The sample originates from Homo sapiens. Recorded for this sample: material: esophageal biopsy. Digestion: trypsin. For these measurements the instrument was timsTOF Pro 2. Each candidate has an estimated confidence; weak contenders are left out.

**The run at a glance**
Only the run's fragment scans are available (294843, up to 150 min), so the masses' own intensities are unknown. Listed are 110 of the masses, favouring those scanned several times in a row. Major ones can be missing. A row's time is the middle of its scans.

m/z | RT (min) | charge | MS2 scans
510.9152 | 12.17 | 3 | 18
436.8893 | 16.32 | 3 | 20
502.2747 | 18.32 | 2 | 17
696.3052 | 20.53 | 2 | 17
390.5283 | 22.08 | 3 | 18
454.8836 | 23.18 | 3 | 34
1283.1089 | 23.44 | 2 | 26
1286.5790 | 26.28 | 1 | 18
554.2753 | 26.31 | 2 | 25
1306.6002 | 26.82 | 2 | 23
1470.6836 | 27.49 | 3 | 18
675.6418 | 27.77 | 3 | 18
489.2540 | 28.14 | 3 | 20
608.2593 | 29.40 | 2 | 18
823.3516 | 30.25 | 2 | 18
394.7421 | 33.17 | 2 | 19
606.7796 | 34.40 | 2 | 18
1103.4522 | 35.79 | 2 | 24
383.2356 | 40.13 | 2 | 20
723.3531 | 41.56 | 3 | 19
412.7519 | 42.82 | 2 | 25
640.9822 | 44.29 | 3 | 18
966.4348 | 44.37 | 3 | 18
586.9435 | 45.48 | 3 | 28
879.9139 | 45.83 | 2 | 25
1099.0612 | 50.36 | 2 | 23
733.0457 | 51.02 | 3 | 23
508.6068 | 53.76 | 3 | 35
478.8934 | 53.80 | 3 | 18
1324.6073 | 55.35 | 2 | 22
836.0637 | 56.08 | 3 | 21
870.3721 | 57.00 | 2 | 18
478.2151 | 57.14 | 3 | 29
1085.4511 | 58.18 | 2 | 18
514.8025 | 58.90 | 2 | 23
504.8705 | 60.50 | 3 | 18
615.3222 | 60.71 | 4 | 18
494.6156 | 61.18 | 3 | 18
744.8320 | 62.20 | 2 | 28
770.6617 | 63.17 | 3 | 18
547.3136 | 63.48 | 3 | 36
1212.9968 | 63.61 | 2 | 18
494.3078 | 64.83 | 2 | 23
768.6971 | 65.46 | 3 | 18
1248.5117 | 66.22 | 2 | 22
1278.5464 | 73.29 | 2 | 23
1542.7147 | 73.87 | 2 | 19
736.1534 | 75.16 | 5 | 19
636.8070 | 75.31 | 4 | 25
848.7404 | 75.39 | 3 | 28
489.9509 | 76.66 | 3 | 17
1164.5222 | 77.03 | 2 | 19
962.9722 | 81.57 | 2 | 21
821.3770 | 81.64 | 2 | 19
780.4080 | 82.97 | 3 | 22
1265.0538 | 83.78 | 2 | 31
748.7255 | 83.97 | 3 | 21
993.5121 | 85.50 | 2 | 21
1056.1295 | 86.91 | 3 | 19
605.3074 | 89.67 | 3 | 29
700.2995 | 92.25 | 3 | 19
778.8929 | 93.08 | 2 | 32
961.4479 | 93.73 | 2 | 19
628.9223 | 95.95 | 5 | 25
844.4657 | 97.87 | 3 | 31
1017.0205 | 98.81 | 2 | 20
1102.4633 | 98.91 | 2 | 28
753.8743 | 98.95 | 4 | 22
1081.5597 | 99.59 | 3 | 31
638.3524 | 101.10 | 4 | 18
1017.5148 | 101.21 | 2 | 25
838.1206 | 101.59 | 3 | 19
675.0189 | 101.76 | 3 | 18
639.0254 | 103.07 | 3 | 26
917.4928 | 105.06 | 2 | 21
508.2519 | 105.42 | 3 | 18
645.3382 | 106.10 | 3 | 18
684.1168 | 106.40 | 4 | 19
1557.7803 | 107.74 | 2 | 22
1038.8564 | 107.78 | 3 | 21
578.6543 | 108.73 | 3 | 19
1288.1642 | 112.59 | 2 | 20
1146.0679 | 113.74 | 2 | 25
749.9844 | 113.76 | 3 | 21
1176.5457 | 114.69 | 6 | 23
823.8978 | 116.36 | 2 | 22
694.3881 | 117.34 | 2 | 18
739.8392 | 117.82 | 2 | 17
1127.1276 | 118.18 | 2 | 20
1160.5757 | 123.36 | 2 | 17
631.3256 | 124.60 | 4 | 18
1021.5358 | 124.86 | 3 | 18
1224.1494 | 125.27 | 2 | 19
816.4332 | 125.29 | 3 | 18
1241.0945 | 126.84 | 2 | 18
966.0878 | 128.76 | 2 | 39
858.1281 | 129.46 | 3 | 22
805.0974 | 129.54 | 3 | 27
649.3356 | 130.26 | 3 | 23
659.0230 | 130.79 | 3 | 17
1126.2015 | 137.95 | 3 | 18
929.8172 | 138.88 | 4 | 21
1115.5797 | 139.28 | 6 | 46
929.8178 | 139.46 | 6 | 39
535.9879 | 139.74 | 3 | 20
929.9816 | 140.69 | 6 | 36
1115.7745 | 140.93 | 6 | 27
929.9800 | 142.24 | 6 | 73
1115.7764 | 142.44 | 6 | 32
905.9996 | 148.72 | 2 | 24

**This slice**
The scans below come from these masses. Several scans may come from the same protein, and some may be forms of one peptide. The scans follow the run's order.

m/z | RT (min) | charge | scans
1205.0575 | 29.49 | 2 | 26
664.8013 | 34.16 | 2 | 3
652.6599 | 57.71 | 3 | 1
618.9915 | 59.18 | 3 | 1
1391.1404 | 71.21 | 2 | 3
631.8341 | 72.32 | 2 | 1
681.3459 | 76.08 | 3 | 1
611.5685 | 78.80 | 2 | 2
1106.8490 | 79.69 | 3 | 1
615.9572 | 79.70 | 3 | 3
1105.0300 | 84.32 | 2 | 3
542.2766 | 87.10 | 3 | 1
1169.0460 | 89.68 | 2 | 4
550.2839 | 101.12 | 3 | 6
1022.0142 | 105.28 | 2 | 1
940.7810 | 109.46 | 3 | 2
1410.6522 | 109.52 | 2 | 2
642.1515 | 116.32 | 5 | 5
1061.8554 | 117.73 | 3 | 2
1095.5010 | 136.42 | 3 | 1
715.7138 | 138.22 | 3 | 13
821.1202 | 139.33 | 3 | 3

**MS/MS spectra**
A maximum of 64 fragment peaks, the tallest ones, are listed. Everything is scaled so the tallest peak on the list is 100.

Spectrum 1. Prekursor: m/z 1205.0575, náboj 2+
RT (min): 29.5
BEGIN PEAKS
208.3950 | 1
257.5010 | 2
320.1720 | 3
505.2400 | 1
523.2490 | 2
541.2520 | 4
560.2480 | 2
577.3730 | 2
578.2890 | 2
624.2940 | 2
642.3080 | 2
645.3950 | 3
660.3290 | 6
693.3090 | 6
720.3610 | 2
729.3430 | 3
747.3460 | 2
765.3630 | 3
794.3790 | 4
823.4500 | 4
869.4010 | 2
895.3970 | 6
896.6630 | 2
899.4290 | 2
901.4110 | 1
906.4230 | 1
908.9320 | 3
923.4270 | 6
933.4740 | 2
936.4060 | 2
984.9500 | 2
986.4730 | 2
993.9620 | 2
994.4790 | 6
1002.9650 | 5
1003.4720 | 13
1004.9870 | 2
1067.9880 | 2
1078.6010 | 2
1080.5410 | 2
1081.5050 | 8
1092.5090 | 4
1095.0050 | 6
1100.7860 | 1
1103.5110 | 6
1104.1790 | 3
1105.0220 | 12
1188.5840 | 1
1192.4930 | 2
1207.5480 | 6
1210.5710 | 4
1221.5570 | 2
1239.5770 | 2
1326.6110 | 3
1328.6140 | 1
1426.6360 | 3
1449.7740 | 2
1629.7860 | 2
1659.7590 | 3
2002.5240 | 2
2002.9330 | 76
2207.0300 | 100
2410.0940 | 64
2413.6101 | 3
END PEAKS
Peaks accounted for: none
First choice: unknown

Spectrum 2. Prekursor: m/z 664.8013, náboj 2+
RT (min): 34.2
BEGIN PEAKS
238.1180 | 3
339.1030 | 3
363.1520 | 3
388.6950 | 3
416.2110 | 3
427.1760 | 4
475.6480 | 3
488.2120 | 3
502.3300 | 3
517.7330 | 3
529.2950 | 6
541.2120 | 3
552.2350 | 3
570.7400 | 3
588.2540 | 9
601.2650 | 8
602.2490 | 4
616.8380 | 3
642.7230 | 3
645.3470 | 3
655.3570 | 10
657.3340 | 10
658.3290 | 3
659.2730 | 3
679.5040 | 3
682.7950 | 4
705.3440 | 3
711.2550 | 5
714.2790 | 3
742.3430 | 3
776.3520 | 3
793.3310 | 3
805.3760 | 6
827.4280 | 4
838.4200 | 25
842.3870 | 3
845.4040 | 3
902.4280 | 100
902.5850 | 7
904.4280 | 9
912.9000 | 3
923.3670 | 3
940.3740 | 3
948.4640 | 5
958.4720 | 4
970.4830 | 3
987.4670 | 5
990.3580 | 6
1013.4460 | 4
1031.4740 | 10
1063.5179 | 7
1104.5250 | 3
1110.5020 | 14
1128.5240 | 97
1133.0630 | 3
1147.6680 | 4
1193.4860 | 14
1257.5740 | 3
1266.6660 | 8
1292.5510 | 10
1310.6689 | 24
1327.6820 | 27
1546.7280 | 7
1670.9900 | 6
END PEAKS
Peaks accounted for: 416.2110 is y_4+; 529.2950 is y_5+; 658.3290 is y_6+; 805.3760 is y_7+; 902.4280 is y_8+; 1031.4740 is y_9+; 1128.5240 is y_10+; 427.1760 is b_4+; 1013.4460 is y_9-H2O+; 1110.5020 is y_10-H2O+; 602.2490 is internal PM[Oxidation]ELD; 659.2730 is internal PM[Oxidation]ELDG
First choice: EAPEPM[Oxidation]ELDGPK, secure

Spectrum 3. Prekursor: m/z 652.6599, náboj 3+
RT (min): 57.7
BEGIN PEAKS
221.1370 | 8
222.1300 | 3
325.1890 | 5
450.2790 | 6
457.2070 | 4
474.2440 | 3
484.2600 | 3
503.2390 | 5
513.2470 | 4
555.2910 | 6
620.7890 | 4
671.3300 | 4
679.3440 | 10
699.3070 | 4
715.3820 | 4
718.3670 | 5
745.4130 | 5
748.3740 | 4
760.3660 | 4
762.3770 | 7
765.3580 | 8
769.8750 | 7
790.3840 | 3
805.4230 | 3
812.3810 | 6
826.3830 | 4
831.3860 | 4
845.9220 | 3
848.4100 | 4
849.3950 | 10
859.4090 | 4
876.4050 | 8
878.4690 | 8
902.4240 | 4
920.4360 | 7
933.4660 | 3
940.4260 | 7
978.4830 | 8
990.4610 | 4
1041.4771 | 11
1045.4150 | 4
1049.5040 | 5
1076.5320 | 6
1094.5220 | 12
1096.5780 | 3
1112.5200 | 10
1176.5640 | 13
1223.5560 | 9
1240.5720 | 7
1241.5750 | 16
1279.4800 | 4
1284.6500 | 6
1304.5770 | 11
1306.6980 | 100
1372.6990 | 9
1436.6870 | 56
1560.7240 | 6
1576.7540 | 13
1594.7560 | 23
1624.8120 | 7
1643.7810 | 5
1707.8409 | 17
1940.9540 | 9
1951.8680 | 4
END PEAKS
Peaks accounted for: 450.2790 is y_3+; 679.3440 is y_5+; 826.3830 is y_6+; 940.4260 is y_7+; 1041.4771 is y_8+; 1112.5200 is y_9+; 1240.5720 is y_10+; 620.7890 is y_10++; 1436.6870 is y_12+; 1594.7560 is y_14+; 1707.8409 is y_15+; 1176.5640 is y_10-CH4SO+; 1223.5560 is y_10-NH3+; 1372.6990 is y_12-CH4SO+; 760.3660 is y_13-H2O++; 1576.7540 is y_14-H2O+; 845.9220 is y_15-NH3++; 978.4830 is precursor++
First choice: TFIGTPVQATNM[Oxidation]NDFKR, secure

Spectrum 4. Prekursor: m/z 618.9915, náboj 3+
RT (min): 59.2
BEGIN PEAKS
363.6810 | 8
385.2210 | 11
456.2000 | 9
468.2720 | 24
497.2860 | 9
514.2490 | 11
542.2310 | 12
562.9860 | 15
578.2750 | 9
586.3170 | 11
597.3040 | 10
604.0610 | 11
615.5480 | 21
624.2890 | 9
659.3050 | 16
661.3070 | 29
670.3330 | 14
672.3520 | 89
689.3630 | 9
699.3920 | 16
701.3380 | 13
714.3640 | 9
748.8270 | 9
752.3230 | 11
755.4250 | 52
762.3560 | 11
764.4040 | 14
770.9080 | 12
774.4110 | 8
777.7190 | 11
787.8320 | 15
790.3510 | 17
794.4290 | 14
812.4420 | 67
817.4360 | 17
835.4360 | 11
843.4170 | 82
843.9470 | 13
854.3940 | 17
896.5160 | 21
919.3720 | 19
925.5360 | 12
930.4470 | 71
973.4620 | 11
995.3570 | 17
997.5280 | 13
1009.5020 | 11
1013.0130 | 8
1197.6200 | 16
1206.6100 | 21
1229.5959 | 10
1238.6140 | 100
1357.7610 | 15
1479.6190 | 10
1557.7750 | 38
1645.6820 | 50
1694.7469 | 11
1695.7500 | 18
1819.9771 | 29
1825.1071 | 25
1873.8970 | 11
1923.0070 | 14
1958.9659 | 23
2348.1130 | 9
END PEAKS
Peaks accounted for: 672.3520 is y_6+; 843.4170 is y_8+; 930.4470 is y_9+; 1229.5959 is y_12+; 755.4250 is b_7+; 812.4420 is b_8+; 925.5360 is b_9+; 794.4290 is b_8-H2O+
First choice: LKTSPVEGLSGNPADLEK, probable

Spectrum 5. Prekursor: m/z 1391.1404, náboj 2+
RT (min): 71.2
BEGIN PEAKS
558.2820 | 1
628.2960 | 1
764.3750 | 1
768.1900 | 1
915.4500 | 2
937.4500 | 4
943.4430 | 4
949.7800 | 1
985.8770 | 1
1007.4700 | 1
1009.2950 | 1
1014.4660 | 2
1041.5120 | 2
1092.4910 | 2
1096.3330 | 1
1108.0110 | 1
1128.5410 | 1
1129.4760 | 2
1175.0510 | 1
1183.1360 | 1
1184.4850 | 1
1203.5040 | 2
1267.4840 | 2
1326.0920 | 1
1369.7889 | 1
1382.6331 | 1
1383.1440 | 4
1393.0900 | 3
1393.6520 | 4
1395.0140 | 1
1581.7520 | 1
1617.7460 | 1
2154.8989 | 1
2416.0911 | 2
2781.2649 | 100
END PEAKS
Peaks accounted for: 937.4500 is y_9+; 1393.6520 is y_13+; 1581.7520 is y_15+; 943.4430 is b_9+; 1014.4660 is b_10+; 558.2820 is y_5-NH3+; 1382.6331 is precursor-NH3++; 1383.1440 is precursor-NH3++ isotope
First choice: TDVIQGDDVADATSEVEVSSTSETTPK, uncertain

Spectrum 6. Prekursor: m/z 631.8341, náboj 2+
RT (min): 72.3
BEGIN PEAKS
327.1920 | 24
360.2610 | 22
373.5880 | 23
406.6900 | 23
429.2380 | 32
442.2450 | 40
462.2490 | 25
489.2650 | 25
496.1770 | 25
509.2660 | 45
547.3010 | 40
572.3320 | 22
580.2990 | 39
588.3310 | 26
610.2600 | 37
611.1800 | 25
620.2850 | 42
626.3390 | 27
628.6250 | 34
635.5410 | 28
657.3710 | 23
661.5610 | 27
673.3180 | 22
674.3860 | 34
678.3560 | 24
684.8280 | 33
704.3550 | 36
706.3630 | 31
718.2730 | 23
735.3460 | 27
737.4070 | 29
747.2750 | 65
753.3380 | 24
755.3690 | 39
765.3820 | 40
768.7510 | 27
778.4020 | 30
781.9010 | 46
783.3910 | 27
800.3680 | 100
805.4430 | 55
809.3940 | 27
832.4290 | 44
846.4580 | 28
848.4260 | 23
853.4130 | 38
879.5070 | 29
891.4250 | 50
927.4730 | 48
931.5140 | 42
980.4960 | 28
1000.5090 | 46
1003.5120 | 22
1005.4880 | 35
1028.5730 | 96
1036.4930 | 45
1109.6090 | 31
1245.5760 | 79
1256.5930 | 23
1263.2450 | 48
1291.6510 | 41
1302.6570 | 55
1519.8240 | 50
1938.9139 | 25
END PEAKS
Peaks accounted for: none
First choice: unidentified

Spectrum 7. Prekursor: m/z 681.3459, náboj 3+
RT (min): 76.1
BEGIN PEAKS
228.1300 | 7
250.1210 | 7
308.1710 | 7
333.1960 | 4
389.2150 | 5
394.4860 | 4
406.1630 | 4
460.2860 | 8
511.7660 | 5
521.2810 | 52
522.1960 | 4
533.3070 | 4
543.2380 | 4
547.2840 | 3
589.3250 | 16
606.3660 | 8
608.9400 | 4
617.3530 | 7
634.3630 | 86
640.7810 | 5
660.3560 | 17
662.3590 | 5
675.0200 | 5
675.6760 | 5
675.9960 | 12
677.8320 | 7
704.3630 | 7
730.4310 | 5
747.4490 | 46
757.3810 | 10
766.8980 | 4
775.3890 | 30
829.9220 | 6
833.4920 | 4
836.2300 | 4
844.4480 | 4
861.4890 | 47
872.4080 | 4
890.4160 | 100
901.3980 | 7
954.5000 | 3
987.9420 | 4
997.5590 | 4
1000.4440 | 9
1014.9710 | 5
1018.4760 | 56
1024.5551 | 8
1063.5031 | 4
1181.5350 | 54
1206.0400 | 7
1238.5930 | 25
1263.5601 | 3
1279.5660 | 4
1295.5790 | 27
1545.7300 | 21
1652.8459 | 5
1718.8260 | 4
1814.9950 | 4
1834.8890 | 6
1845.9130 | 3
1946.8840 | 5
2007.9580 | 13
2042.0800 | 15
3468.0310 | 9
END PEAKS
Peaks accounted for: 460.2860 is y_4+; 589.3250 is y_5+; 660.3560 is y_6+; 775.3890 is y_7+; 890.4160 is y_8+; 1018.4760 is y_9+; 1181.5350 is y_10+; 1295.5790 is y_11+; 308.1710 is b_3+; 521.2810 is b_5+; 634.3630 is b_6+; 747.4490 is b_7+; 861.4890 is b_8+; 1024.5551 is b_9+; 757.3810 is y_7-H2O+; 872.4080 is y_8-H2O+; 606.3660 is a_6+; 833.4920 is a_8+; 675.6760 is precursor-NH3+++
First choice: HAVVNLINYQDDAELATR, secure

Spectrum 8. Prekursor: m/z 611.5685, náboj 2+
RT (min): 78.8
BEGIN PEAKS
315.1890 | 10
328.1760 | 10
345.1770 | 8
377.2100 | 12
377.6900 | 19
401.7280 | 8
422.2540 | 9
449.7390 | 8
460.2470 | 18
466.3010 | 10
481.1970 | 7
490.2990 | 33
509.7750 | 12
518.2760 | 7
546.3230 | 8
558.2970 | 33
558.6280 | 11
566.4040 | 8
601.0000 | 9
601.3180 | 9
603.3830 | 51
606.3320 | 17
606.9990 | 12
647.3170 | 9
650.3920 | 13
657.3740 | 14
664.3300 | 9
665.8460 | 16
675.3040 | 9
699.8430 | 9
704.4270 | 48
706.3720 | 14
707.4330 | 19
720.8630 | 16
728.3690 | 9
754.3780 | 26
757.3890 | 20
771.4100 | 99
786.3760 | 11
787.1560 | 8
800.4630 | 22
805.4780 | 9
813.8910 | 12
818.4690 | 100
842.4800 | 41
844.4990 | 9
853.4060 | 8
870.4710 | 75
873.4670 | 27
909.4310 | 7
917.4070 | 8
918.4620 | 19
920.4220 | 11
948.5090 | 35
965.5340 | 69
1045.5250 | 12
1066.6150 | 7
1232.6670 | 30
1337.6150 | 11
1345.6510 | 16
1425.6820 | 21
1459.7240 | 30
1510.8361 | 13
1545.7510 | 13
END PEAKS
Peaks accounted for: none
First choice: no peptide assigned

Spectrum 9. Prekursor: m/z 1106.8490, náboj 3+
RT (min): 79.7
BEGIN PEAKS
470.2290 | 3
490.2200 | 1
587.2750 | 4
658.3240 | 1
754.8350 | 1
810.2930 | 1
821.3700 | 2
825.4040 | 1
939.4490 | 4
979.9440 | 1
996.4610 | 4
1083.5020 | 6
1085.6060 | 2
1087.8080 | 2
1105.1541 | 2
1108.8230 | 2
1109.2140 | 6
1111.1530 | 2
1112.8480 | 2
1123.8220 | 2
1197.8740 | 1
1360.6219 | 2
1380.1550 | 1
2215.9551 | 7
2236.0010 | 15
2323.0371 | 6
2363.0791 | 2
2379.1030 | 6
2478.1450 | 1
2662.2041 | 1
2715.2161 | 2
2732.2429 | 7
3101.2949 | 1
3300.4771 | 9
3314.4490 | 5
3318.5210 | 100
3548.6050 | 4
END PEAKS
Peaks accounted for: 490.2200 is y_4+; 587.2750 is y_5+; 658.3240 is y_6+; 939.4490 is y_9+; 470.2290 is y_9++; 996.4610 is y_10+; 1083.5020 is y_11+; 821.3700 is y_16++; 979.9440 is y_19++; 2363.0791 is y_23+; 1360.6219 is b_12+; 2236.0010 is b_20+; 2323.0371 is b_21+; 2732.2429 is b_26+; 2715.2161 is b_26-NH3+; 3318.5210 is precursor+
First choice: NQDEINKNVM[Oxidation]SAFGLTDDQVSGPPSAPAEDR, probable

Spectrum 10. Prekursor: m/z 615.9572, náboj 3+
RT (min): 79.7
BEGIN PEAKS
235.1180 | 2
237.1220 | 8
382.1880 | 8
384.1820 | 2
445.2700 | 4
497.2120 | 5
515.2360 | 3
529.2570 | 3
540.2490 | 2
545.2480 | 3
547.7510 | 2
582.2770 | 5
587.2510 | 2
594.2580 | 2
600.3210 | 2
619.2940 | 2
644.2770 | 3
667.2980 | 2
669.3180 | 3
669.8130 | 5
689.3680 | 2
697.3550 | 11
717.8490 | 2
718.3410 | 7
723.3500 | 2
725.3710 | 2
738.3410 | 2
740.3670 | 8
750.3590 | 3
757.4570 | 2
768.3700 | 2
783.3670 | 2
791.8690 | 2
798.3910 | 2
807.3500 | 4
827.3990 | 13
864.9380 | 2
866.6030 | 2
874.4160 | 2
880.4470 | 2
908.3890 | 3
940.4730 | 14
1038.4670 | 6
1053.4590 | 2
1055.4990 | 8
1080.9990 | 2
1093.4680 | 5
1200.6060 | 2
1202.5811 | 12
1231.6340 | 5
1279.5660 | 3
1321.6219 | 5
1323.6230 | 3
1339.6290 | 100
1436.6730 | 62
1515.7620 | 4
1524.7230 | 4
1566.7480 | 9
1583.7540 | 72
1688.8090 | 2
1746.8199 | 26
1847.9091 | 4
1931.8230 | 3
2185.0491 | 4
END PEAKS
Peaks accounted for: 667.2980 is y_12++; 1583.7540 is y_14+; 1746.8199 is y_15+; 725.3710 is b_6+; 783.3670 is y_14-H2O++
First choice: VYIHPDSPASGETWMR, probable

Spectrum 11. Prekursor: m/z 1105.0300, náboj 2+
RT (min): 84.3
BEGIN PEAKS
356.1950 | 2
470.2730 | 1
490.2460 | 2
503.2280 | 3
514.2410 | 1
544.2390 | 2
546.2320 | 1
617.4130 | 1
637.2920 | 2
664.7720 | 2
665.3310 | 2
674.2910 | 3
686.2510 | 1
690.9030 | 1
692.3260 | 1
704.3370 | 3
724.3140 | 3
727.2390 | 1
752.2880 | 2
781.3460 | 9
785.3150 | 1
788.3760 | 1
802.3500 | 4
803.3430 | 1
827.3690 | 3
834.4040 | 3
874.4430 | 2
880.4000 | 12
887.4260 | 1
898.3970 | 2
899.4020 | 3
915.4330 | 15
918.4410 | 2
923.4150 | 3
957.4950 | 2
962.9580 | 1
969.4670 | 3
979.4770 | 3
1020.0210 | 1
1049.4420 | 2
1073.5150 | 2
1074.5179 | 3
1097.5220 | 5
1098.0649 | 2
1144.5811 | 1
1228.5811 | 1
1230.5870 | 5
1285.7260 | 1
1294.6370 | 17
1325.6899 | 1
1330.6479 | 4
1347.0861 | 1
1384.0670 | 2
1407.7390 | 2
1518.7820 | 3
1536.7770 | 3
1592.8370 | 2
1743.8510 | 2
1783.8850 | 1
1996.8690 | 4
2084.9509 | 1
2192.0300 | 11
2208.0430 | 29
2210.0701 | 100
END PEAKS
Peaks accounted for: 490.2460 is y_4+; 637.2920 is y_5+; 724.3140 is y_6+; 781.3460 is y_7+; 880.4000 is y_8+; 979.4770 is y_9+; 1294.6370 is y_12+; 1407.7390 is y_13+; 962.9580 is y_18++; 356.1950 is b_4+; 503.2280 is b_5+; 674.2910 is b_7+; 802.3500 is b_8+; 915.4330 is b_9+; 1230.5870 is b_12+; 788.3760 is y_15-NH3++; 918.4410 is y_17-H2O++; 785.3150 is b_8-NH3+; 898.3970 is b_9-NH3+
First choice: VNAAM[Oxidation]NGQLPFAVVGSM[Oxidation]DEVK, secure

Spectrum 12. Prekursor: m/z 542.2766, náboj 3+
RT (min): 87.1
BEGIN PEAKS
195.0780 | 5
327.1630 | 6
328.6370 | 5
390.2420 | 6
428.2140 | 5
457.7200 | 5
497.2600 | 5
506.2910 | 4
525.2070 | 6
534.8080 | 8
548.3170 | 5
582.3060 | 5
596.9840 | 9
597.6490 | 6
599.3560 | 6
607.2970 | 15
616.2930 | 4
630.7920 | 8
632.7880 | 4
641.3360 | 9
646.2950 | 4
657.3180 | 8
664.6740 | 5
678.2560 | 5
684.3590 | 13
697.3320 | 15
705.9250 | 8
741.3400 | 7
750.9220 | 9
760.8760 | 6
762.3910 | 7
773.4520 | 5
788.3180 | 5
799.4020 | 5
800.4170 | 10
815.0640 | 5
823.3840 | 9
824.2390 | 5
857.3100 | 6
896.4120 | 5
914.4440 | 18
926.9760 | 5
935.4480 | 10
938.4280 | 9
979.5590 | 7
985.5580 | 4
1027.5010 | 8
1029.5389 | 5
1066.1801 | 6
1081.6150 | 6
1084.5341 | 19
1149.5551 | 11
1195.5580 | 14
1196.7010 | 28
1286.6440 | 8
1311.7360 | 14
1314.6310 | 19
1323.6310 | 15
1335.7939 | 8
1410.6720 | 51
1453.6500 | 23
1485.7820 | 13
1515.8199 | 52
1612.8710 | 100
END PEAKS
Peaks accounted for: 390.2420 is y_3+; 684.3590 is y_5+; 799.4020 is y_6+; 457.7200 is y_7++; 1027.5010 is y_8+; 1084.5341 is y_9+; 657.3180 is y_11++; 1410.6720 is y_12+; 762.3910 is y_13++; 896.4120 is y_7-H2O+; 1195.5580 is y_10-NH3+; 697.3320 is y_12-NH3++
First choice: TLPTQGIDDFFKDK, secure

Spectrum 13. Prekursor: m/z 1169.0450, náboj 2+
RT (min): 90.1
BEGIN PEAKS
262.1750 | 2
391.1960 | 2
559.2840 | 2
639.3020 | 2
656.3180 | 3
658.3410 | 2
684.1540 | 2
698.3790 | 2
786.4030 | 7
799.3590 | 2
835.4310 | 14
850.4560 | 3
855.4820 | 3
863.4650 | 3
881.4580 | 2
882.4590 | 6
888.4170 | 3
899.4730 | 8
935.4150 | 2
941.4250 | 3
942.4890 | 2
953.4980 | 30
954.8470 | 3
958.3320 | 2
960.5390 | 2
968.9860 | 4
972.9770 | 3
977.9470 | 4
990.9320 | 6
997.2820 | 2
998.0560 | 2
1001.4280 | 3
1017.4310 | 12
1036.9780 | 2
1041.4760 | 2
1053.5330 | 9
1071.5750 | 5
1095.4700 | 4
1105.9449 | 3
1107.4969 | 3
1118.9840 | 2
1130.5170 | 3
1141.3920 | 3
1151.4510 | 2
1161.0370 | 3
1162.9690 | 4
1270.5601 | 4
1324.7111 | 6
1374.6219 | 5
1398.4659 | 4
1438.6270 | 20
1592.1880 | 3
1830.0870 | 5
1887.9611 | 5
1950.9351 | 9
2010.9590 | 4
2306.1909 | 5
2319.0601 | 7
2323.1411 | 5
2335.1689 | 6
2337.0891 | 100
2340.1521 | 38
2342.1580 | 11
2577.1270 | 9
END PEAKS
Peaks accounted for: 1107.4969 is y_9+; 1438.6270 is y_12+; 786.4030 is b_7+; 899.4730 is b_8+; 1374.6219 is y_12-CH4SO+; 881.4580 is b_8-H2O+; 882.4590 is b_8-NH3+; 2337.0891 is precursor+
First choice: LQTTDNLLPM[Oxidation]SPEEFDEVSR, uncertain

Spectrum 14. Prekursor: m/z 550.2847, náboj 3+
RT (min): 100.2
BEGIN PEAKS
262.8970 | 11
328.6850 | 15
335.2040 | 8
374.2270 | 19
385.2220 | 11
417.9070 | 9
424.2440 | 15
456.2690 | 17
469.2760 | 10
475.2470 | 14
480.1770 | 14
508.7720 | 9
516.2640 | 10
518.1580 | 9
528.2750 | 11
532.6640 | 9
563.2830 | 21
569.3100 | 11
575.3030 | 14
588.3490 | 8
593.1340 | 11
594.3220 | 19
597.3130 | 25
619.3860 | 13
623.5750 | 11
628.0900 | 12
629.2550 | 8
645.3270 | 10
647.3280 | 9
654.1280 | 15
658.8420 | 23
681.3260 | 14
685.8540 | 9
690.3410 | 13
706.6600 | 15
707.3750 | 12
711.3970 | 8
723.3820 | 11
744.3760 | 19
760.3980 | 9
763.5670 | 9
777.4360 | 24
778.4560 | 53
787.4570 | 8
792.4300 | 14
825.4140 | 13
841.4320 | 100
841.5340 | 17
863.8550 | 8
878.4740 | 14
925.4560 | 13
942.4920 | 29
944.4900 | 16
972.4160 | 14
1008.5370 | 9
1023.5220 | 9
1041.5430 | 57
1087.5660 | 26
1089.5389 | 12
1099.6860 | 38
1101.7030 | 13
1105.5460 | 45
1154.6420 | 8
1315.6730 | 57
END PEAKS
Peaks accounted for: 597.3130 is y_4+; 744.3760 is y_5+; 841.4320 is y_6+; 942.4920 is y_7+; 1105.5460 is y_8+; 1315.6730 is y_10+; 707.3750 is b_6+; 777.4360 is y_6-CH4SO+; 925.4560 is y_7-NH3+; 1041.5430 is y_8-CH4SO+
First choice: GYIPIYTPFFM[Oxidation]RK, secure

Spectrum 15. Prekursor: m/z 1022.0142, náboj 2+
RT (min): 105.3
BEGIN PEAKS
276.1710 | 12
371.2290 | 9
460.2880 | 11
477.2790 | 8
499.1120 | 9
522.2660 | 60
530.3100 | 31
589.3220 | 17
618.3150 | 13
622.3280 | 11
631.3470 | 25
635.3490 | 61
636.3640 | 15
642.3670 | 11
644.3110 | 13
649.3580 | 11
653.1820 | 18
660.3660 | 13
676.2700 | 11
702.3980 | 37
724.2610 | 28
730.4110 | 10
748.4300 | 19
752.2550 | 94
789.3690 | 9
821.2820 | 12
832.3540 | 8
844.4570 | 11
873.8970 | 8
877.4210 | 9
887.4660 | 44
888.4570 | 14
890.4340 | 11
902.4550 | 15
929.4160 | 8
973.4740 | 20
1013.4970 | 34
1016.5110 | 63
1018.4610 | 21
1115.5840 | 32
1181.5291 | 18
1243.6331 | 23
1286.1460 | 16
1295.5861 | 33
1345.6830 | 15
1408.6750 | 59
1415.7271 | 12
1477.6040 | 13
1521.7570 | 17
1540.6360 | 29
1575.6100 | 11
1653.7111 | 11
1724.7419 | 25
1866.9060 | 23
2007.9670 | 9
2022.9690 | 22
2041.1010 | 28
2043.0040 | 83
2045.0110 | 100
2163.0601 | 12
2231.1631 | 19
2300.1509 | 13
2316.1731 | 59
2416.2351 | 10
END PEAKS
Against scan 7, the neutral mass is about 1.00 Da heavier. Recurring here: that scan's y_4+, y_5+, y_6+, y_8+, y_9+, y_10+ and y_11+. Moved by the same mass: scan 7's b_5+ to 522.2660, b_6+ to 635.3490, b_7+ to 748.4300.
Peaks accounted for: 276.1710 is y_2+; 460.2880 is y_4+; 589.3220 is y_5+; 660.3660 is y_6+; 890.4340 is y_8+; 1018.4610 is y_9+; 1181.5291 is y_10+; 1295.5861 is y_11+; 1408.6750 is y_12+; 1521.7570 is y_13+; 522.2660 is b_5+; 635.3490 is b_6+; 748.4300 is b_7+; 642.3670 is y_6-H2O+; 618.3150 is b_6-NH3+; 730.4110 is b_7-H2O+; 844.4570 is b_8-H2O+; 1013.4970 is precursor-NH3++; 2043.0040 is precursor+
First choice: HAVVN[Deamidated]LINYQDDAELATR, probable

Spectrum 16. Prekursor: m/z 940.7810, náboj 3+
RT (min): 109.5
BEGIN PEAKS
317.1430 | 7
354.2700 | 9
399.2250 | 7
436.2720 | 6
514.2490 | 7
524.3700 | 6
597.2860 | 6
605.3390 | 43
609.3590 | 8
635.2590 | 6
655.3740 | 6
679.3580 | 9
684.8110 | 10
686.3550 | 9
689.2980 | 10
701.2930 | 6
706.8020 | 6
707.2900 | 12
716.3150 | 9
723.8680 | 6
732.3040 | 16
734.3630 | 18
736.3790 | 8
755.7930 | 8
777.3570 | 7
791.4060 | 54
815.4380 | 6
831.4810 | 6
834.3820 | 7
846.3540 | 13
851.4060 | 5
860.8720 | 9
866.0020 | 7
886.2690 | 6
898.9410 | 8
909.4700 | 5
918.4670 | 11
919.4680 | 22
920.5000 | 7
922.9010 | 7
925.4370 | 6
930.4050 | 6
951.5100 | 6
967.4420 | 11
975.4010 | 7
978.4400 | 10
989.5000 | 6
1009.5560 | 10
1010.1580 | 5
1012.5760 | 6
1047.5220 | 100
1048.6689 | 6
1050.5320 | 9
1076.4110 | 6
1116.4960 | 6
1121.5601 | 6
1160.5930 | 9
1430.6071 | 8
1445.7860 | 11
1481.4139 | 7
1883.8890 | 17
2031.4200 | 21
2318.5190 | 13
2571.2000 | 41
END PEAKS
Peaks accounted for: 605.3390 is y_5+; 791.4060 is y_7+; 919.4680 is y_8+; 1047.5220 is y_10+; 1160.5930 is y_11+; 732.3040 is b_6+; 846.3540 is b_7+; 975.4010 is b_8+; 686.3550 is y_13-NH3++; 399.2250 is internal DLGL
First choice: TEPM[Oxidation]AWNETADLGLDIGAQGEPLGYR, probable

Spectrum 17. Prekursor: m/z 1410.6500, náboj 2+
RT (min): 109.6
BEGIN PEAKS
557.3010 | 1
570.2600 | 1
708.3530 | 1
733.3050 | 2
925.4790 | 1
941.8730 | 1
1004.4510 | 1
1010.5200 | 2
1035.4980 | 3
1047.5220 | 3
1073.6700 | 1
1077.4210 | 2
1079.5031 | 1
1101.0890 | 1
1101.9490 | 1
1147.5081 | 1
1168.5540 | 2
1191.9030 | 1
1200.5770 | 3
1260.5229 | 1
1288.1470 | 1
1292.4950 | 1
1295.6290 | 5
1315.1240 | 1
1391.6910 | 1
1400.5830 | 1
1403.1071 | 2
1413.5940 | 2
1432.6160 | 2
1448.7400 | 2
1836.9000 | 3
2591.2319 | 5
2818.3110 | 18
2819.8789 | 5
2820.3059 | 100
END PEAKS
Peaks accounted for: 1047.5220 is y_10+; 1295.6290 is y_24++; 1432.6160 is b_13+; 2820.3059 is precursor+
First choice: TEPM[Oxidation]AWNETADLGLDIGAQGEPLGYR, uncertain

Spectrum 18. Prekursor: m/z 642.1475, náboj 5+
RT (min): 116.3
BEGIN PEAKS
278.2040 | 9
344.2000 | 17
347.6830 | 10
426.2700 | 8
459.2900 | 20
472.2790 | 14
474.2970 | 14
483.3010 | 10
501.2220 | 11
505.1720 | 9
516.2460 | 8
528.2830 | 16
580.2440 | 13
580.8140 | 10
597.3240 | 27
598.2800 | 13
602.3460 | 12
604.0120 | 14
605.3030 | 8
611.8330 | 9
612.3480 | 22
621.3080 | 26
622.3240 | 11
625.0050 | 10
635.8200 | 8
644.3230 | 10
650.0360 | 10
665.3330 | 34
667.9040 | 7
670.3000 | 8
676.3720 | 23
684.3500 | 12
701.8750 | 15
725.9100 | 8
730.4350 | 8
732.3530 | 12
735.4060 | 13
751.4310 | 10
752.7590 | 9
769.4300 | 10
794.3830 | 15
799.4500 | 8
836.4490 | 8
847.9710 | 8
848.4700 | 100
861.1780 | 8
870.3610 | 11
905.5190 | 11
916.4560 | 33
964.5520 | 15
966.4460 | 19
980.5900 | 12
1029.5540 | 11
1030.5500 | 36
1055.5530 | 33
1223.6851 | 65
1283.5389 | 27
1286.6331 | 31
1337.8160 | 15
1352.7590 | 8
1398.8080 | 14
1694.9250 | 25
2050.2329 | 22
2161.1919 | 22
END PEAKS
Peaks accounted for: 459.2900 is y_4+; 1055.5530 is y_9+; 528.2830 is y_9++; 1223.6851 is y_11+; 676.3720 is y_12++; 725.9100 is y_13++; 799.4500 is y_14++; 1694.9250 is y_15+; 847.9710 is y_15++; 665.3330 is b_5+; 916.4560 is b_8+; 1029.5540 is b_9+; 1286.6331 is b_11+; 2161.1919 is y_19-NH3+
First choice: LKEFM[Oxidation]PPGLQELIPFVKPAPIEQEPSKK, probable

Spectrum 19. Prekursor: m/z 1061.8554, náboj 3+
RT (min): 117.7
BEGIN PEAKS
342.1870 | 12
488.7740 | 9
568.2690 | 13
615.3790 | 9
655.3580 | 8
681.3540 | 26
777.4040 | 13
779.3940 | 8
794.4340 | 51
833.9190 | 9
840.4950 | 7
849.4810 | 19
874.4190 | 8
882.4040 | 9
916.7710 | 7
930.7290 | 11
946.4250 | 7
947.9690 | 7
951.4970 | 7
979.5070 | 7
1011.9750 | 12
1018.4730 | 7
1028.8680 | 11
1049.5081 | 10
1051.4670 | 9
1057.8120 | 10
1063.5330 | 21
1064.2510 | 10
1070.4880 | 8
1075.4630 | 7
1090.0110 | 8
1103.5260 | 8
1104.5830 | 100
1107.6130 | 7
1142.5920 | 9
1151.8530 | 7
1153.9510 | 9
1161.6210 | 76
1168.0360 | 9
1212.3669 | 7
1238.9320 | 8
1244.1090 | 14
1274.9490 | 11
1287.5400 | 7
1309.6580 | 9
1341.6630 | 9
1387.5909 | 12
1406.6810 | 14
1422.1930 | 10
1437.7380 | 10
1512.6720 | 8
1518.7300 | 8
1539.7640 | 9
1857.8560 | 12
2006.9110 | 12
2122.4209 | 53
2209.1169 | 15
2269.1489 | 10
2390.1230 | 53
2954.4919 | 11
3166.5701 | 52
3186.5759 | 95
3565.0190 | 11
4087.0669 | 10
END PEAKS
Peaks accounted for: 615.3790 is y_6+; 849.4810 is y_8+; 1104.5830 is y_11+; 1161.6210 is y_12+; 1437.7380 is y_14+; 833.9190 is y_17++; 947.9690 is y_19++; 2390.1230 is y_23+; 568.2690 is b_5+; 681.3540 is b_6+; 794.4340 is b_7+; 979.5070 is b_9+; 1142.5920 is b_10+; 777.4040 is b_7-NH3+; 1857.8560 is b_17-H2O+
First choice: INNPELLGQYM[Oxidation]IDAGTEFGPGTAYGNALIK, probable

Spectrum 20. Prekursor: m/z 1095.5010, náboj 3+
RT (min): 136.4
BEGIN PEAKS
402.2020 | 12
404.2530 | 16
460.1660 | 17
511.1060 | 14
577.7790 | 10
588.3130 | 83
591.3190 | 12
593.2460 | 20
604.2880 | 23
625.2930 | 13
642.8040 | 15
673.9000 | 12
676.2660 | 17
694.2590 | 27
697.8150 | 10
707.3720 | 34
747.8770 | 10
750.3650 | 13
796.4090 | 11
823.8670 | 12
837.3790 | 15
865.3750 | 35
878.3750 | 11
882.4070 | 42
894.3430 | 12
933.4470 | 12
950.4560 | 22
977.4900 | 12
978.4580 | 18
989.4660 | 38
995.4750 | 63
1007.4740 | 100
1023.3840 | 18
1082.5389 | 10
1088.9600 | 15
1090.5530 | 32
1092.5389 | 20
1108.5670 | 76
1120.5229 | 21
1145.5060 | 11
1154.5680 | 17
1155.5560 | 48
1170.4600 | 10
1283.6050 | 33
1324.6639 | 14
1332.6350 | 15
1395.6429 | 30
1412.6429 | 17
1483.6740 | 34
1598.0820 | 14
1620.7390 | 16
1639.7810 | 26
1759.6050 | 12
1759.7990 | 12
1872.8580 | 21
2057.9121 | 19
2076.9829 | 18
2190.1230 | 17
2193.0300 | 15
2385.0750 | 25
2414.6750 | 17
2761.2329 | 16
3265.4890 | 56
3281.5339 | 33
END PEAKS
Peaks accounted for: 977.4900 is y_9+; 1088.9600 is y_19++; 1145.5060 is y_20++; 1332.6350 is y_23++; 882.4070 is b_8+; 995.4750 is b_9+; 1108.5670 is b_10+; 1324.6639 is b_12+; 2057.9121 is y_18-H2O+; 2385.0750 is y_21-H2O+; 2761.2329 is y_24-H2O+; 865.3750 is b_8-NH3+; 978.4580 is b_9-NH3+; 1090.5530 is b_10-H2O+
First choice: SGTIFDNFLITDDEEYADNFGKATWGETK, uncertain

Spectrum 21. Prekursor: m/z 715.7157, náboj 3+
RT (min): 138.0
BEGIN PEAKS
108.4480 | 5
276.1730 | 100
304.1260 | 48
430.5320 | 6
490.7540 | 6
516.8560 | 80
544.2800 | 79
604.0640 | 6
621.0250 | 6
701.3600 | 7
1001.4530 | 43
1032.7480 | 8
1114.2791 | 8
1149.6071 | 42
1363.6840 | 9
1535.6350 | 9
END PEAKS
Peaks accounted for: 544.2800 is y_11++; 276.1730 is b_2+
First choice: KFSLDELAGPGAEGPSNLKSK, uncertain

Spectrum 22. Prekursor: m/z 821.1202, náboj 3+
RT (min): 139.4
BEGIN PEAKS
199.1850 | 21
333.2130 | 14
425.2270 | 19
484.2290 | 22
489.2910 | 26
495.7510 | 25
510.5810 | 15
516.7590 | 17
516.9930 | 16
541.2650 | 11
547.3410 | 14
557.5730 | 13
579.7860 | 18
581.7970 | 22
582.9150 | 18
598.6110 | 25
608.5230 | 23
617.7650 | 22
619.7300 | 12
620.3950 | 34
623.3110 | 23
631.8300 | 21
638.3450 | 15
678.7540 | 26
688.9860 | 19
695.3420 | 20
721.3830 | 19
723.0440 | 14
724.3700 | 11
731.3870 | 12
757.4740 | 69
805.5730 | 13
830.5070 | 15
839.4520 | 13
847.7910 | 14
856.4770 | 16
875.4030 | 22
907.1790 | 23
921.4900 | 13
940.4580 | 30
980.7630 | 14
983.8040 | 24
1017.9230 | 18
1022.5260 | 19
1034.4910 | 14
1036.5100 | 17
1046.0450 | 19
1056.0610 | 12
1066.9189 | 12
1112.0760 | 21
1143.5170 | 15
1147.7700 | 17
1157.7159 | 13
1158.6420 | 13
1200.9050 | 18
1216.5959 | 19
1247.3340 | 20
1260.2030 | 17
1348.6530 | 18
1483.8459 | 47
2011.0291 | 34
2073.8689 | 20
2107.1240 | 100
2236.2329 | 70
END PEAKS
Peaks accounted for: none
First choice: not identified

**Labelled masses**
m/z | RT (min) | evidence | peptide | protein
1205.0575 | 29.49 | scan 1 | no label | -
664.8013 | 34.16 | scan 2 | EAPEPM[Oxidation]ELDGPK | STAT1
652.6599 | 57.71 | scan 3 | TFIGTPVQATNM[Oxidation]NDFKR | TXNL1
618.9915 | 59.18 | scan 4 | LKTSPVEGLSGNPADLEK | ATP2B4
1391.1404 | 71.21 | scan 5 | TDVIQGDDVADATSEVEVSSTSETTPK (uncertain) | RANBP2, if the peptide is right
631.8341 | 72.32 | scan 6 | no label | -
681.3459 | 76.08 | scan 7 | HAVVNLINYQDDAELATR | CTNNB1
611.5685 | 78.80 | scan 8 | no label | -
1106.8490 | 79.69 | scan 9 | NQDEINKNVM[Oxidation]SAFGLTDDQVSGPPSAPAEDR | TFG
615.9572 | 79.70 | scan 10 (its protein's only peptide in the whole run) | VYIHPDSPASGETWMR | TBX18 (rests on one peptide)
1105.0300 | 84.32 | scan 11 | VNAAM[Oxidation]NGQLPFAVVGSM[Oxidation]DEVK | SEPTIN10
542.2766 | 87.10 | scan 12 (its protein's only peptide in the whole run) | TLPTQGIDDFFKDK | CYP4F12 (rests on one peptide)
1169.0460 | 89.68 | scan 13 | LQTTDNLLPM[Oxidation]SPEEFDEVSR (uncertain) | STAT1, if the peptide is right
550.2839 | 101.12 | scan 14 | GYIPIYTPFFM[Oxidation]RK | SARS1
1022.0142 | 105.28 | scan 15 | HAVVN[Deamidated]LINYQDDAELATR | CTNNB1
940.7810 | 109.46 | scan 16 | TEPM[Oxidation]AWNETADLGLDIGAQGEPLGYR | CTNNB1
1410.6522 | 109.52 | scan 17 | TEPM[Oxidation]AWNETADLGLDIGAQGEPLGYR (uncertain) | CTNNB1, if the peptide is right
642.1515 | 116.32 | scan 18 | LKEFM[Oxidation]PPGLQELIPFVKPAPIEQEPSKK | SARS1
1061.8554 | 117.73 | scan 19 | INNPELLGQYM[Oxidation]IDAGTEFGPGTAYGNALIK | SH3GLB1
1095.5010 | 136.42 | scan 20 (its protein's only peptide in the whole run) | SGTIFDNFLITDDEEYADNFGKATWGETK (uncertain) | CALR3, if the peptide is right (rests on one peptide)
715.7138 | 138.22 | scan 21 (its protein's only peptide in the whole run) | KFSLDELAGPGAEGPSNLKSK (only a guess) | RNF8, if the peptide is right (rests on one peptide)
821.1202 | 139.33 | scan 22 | no label | -

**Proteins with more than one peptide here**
- Scans 7, 15 and 16: 2 peptides of Catenin beta-1 (CTNNB1, P35222). These scans cover residues 134-151 and 685-710 of its 781 residues. Scan 17 may belong here too.
- Scans 14 and 18: 2 peptides of Serine--tRNA ligase, cytoplasmic (SARS1, P49591). These scans cover residues 219-231 and 456-483 of its 514 residues.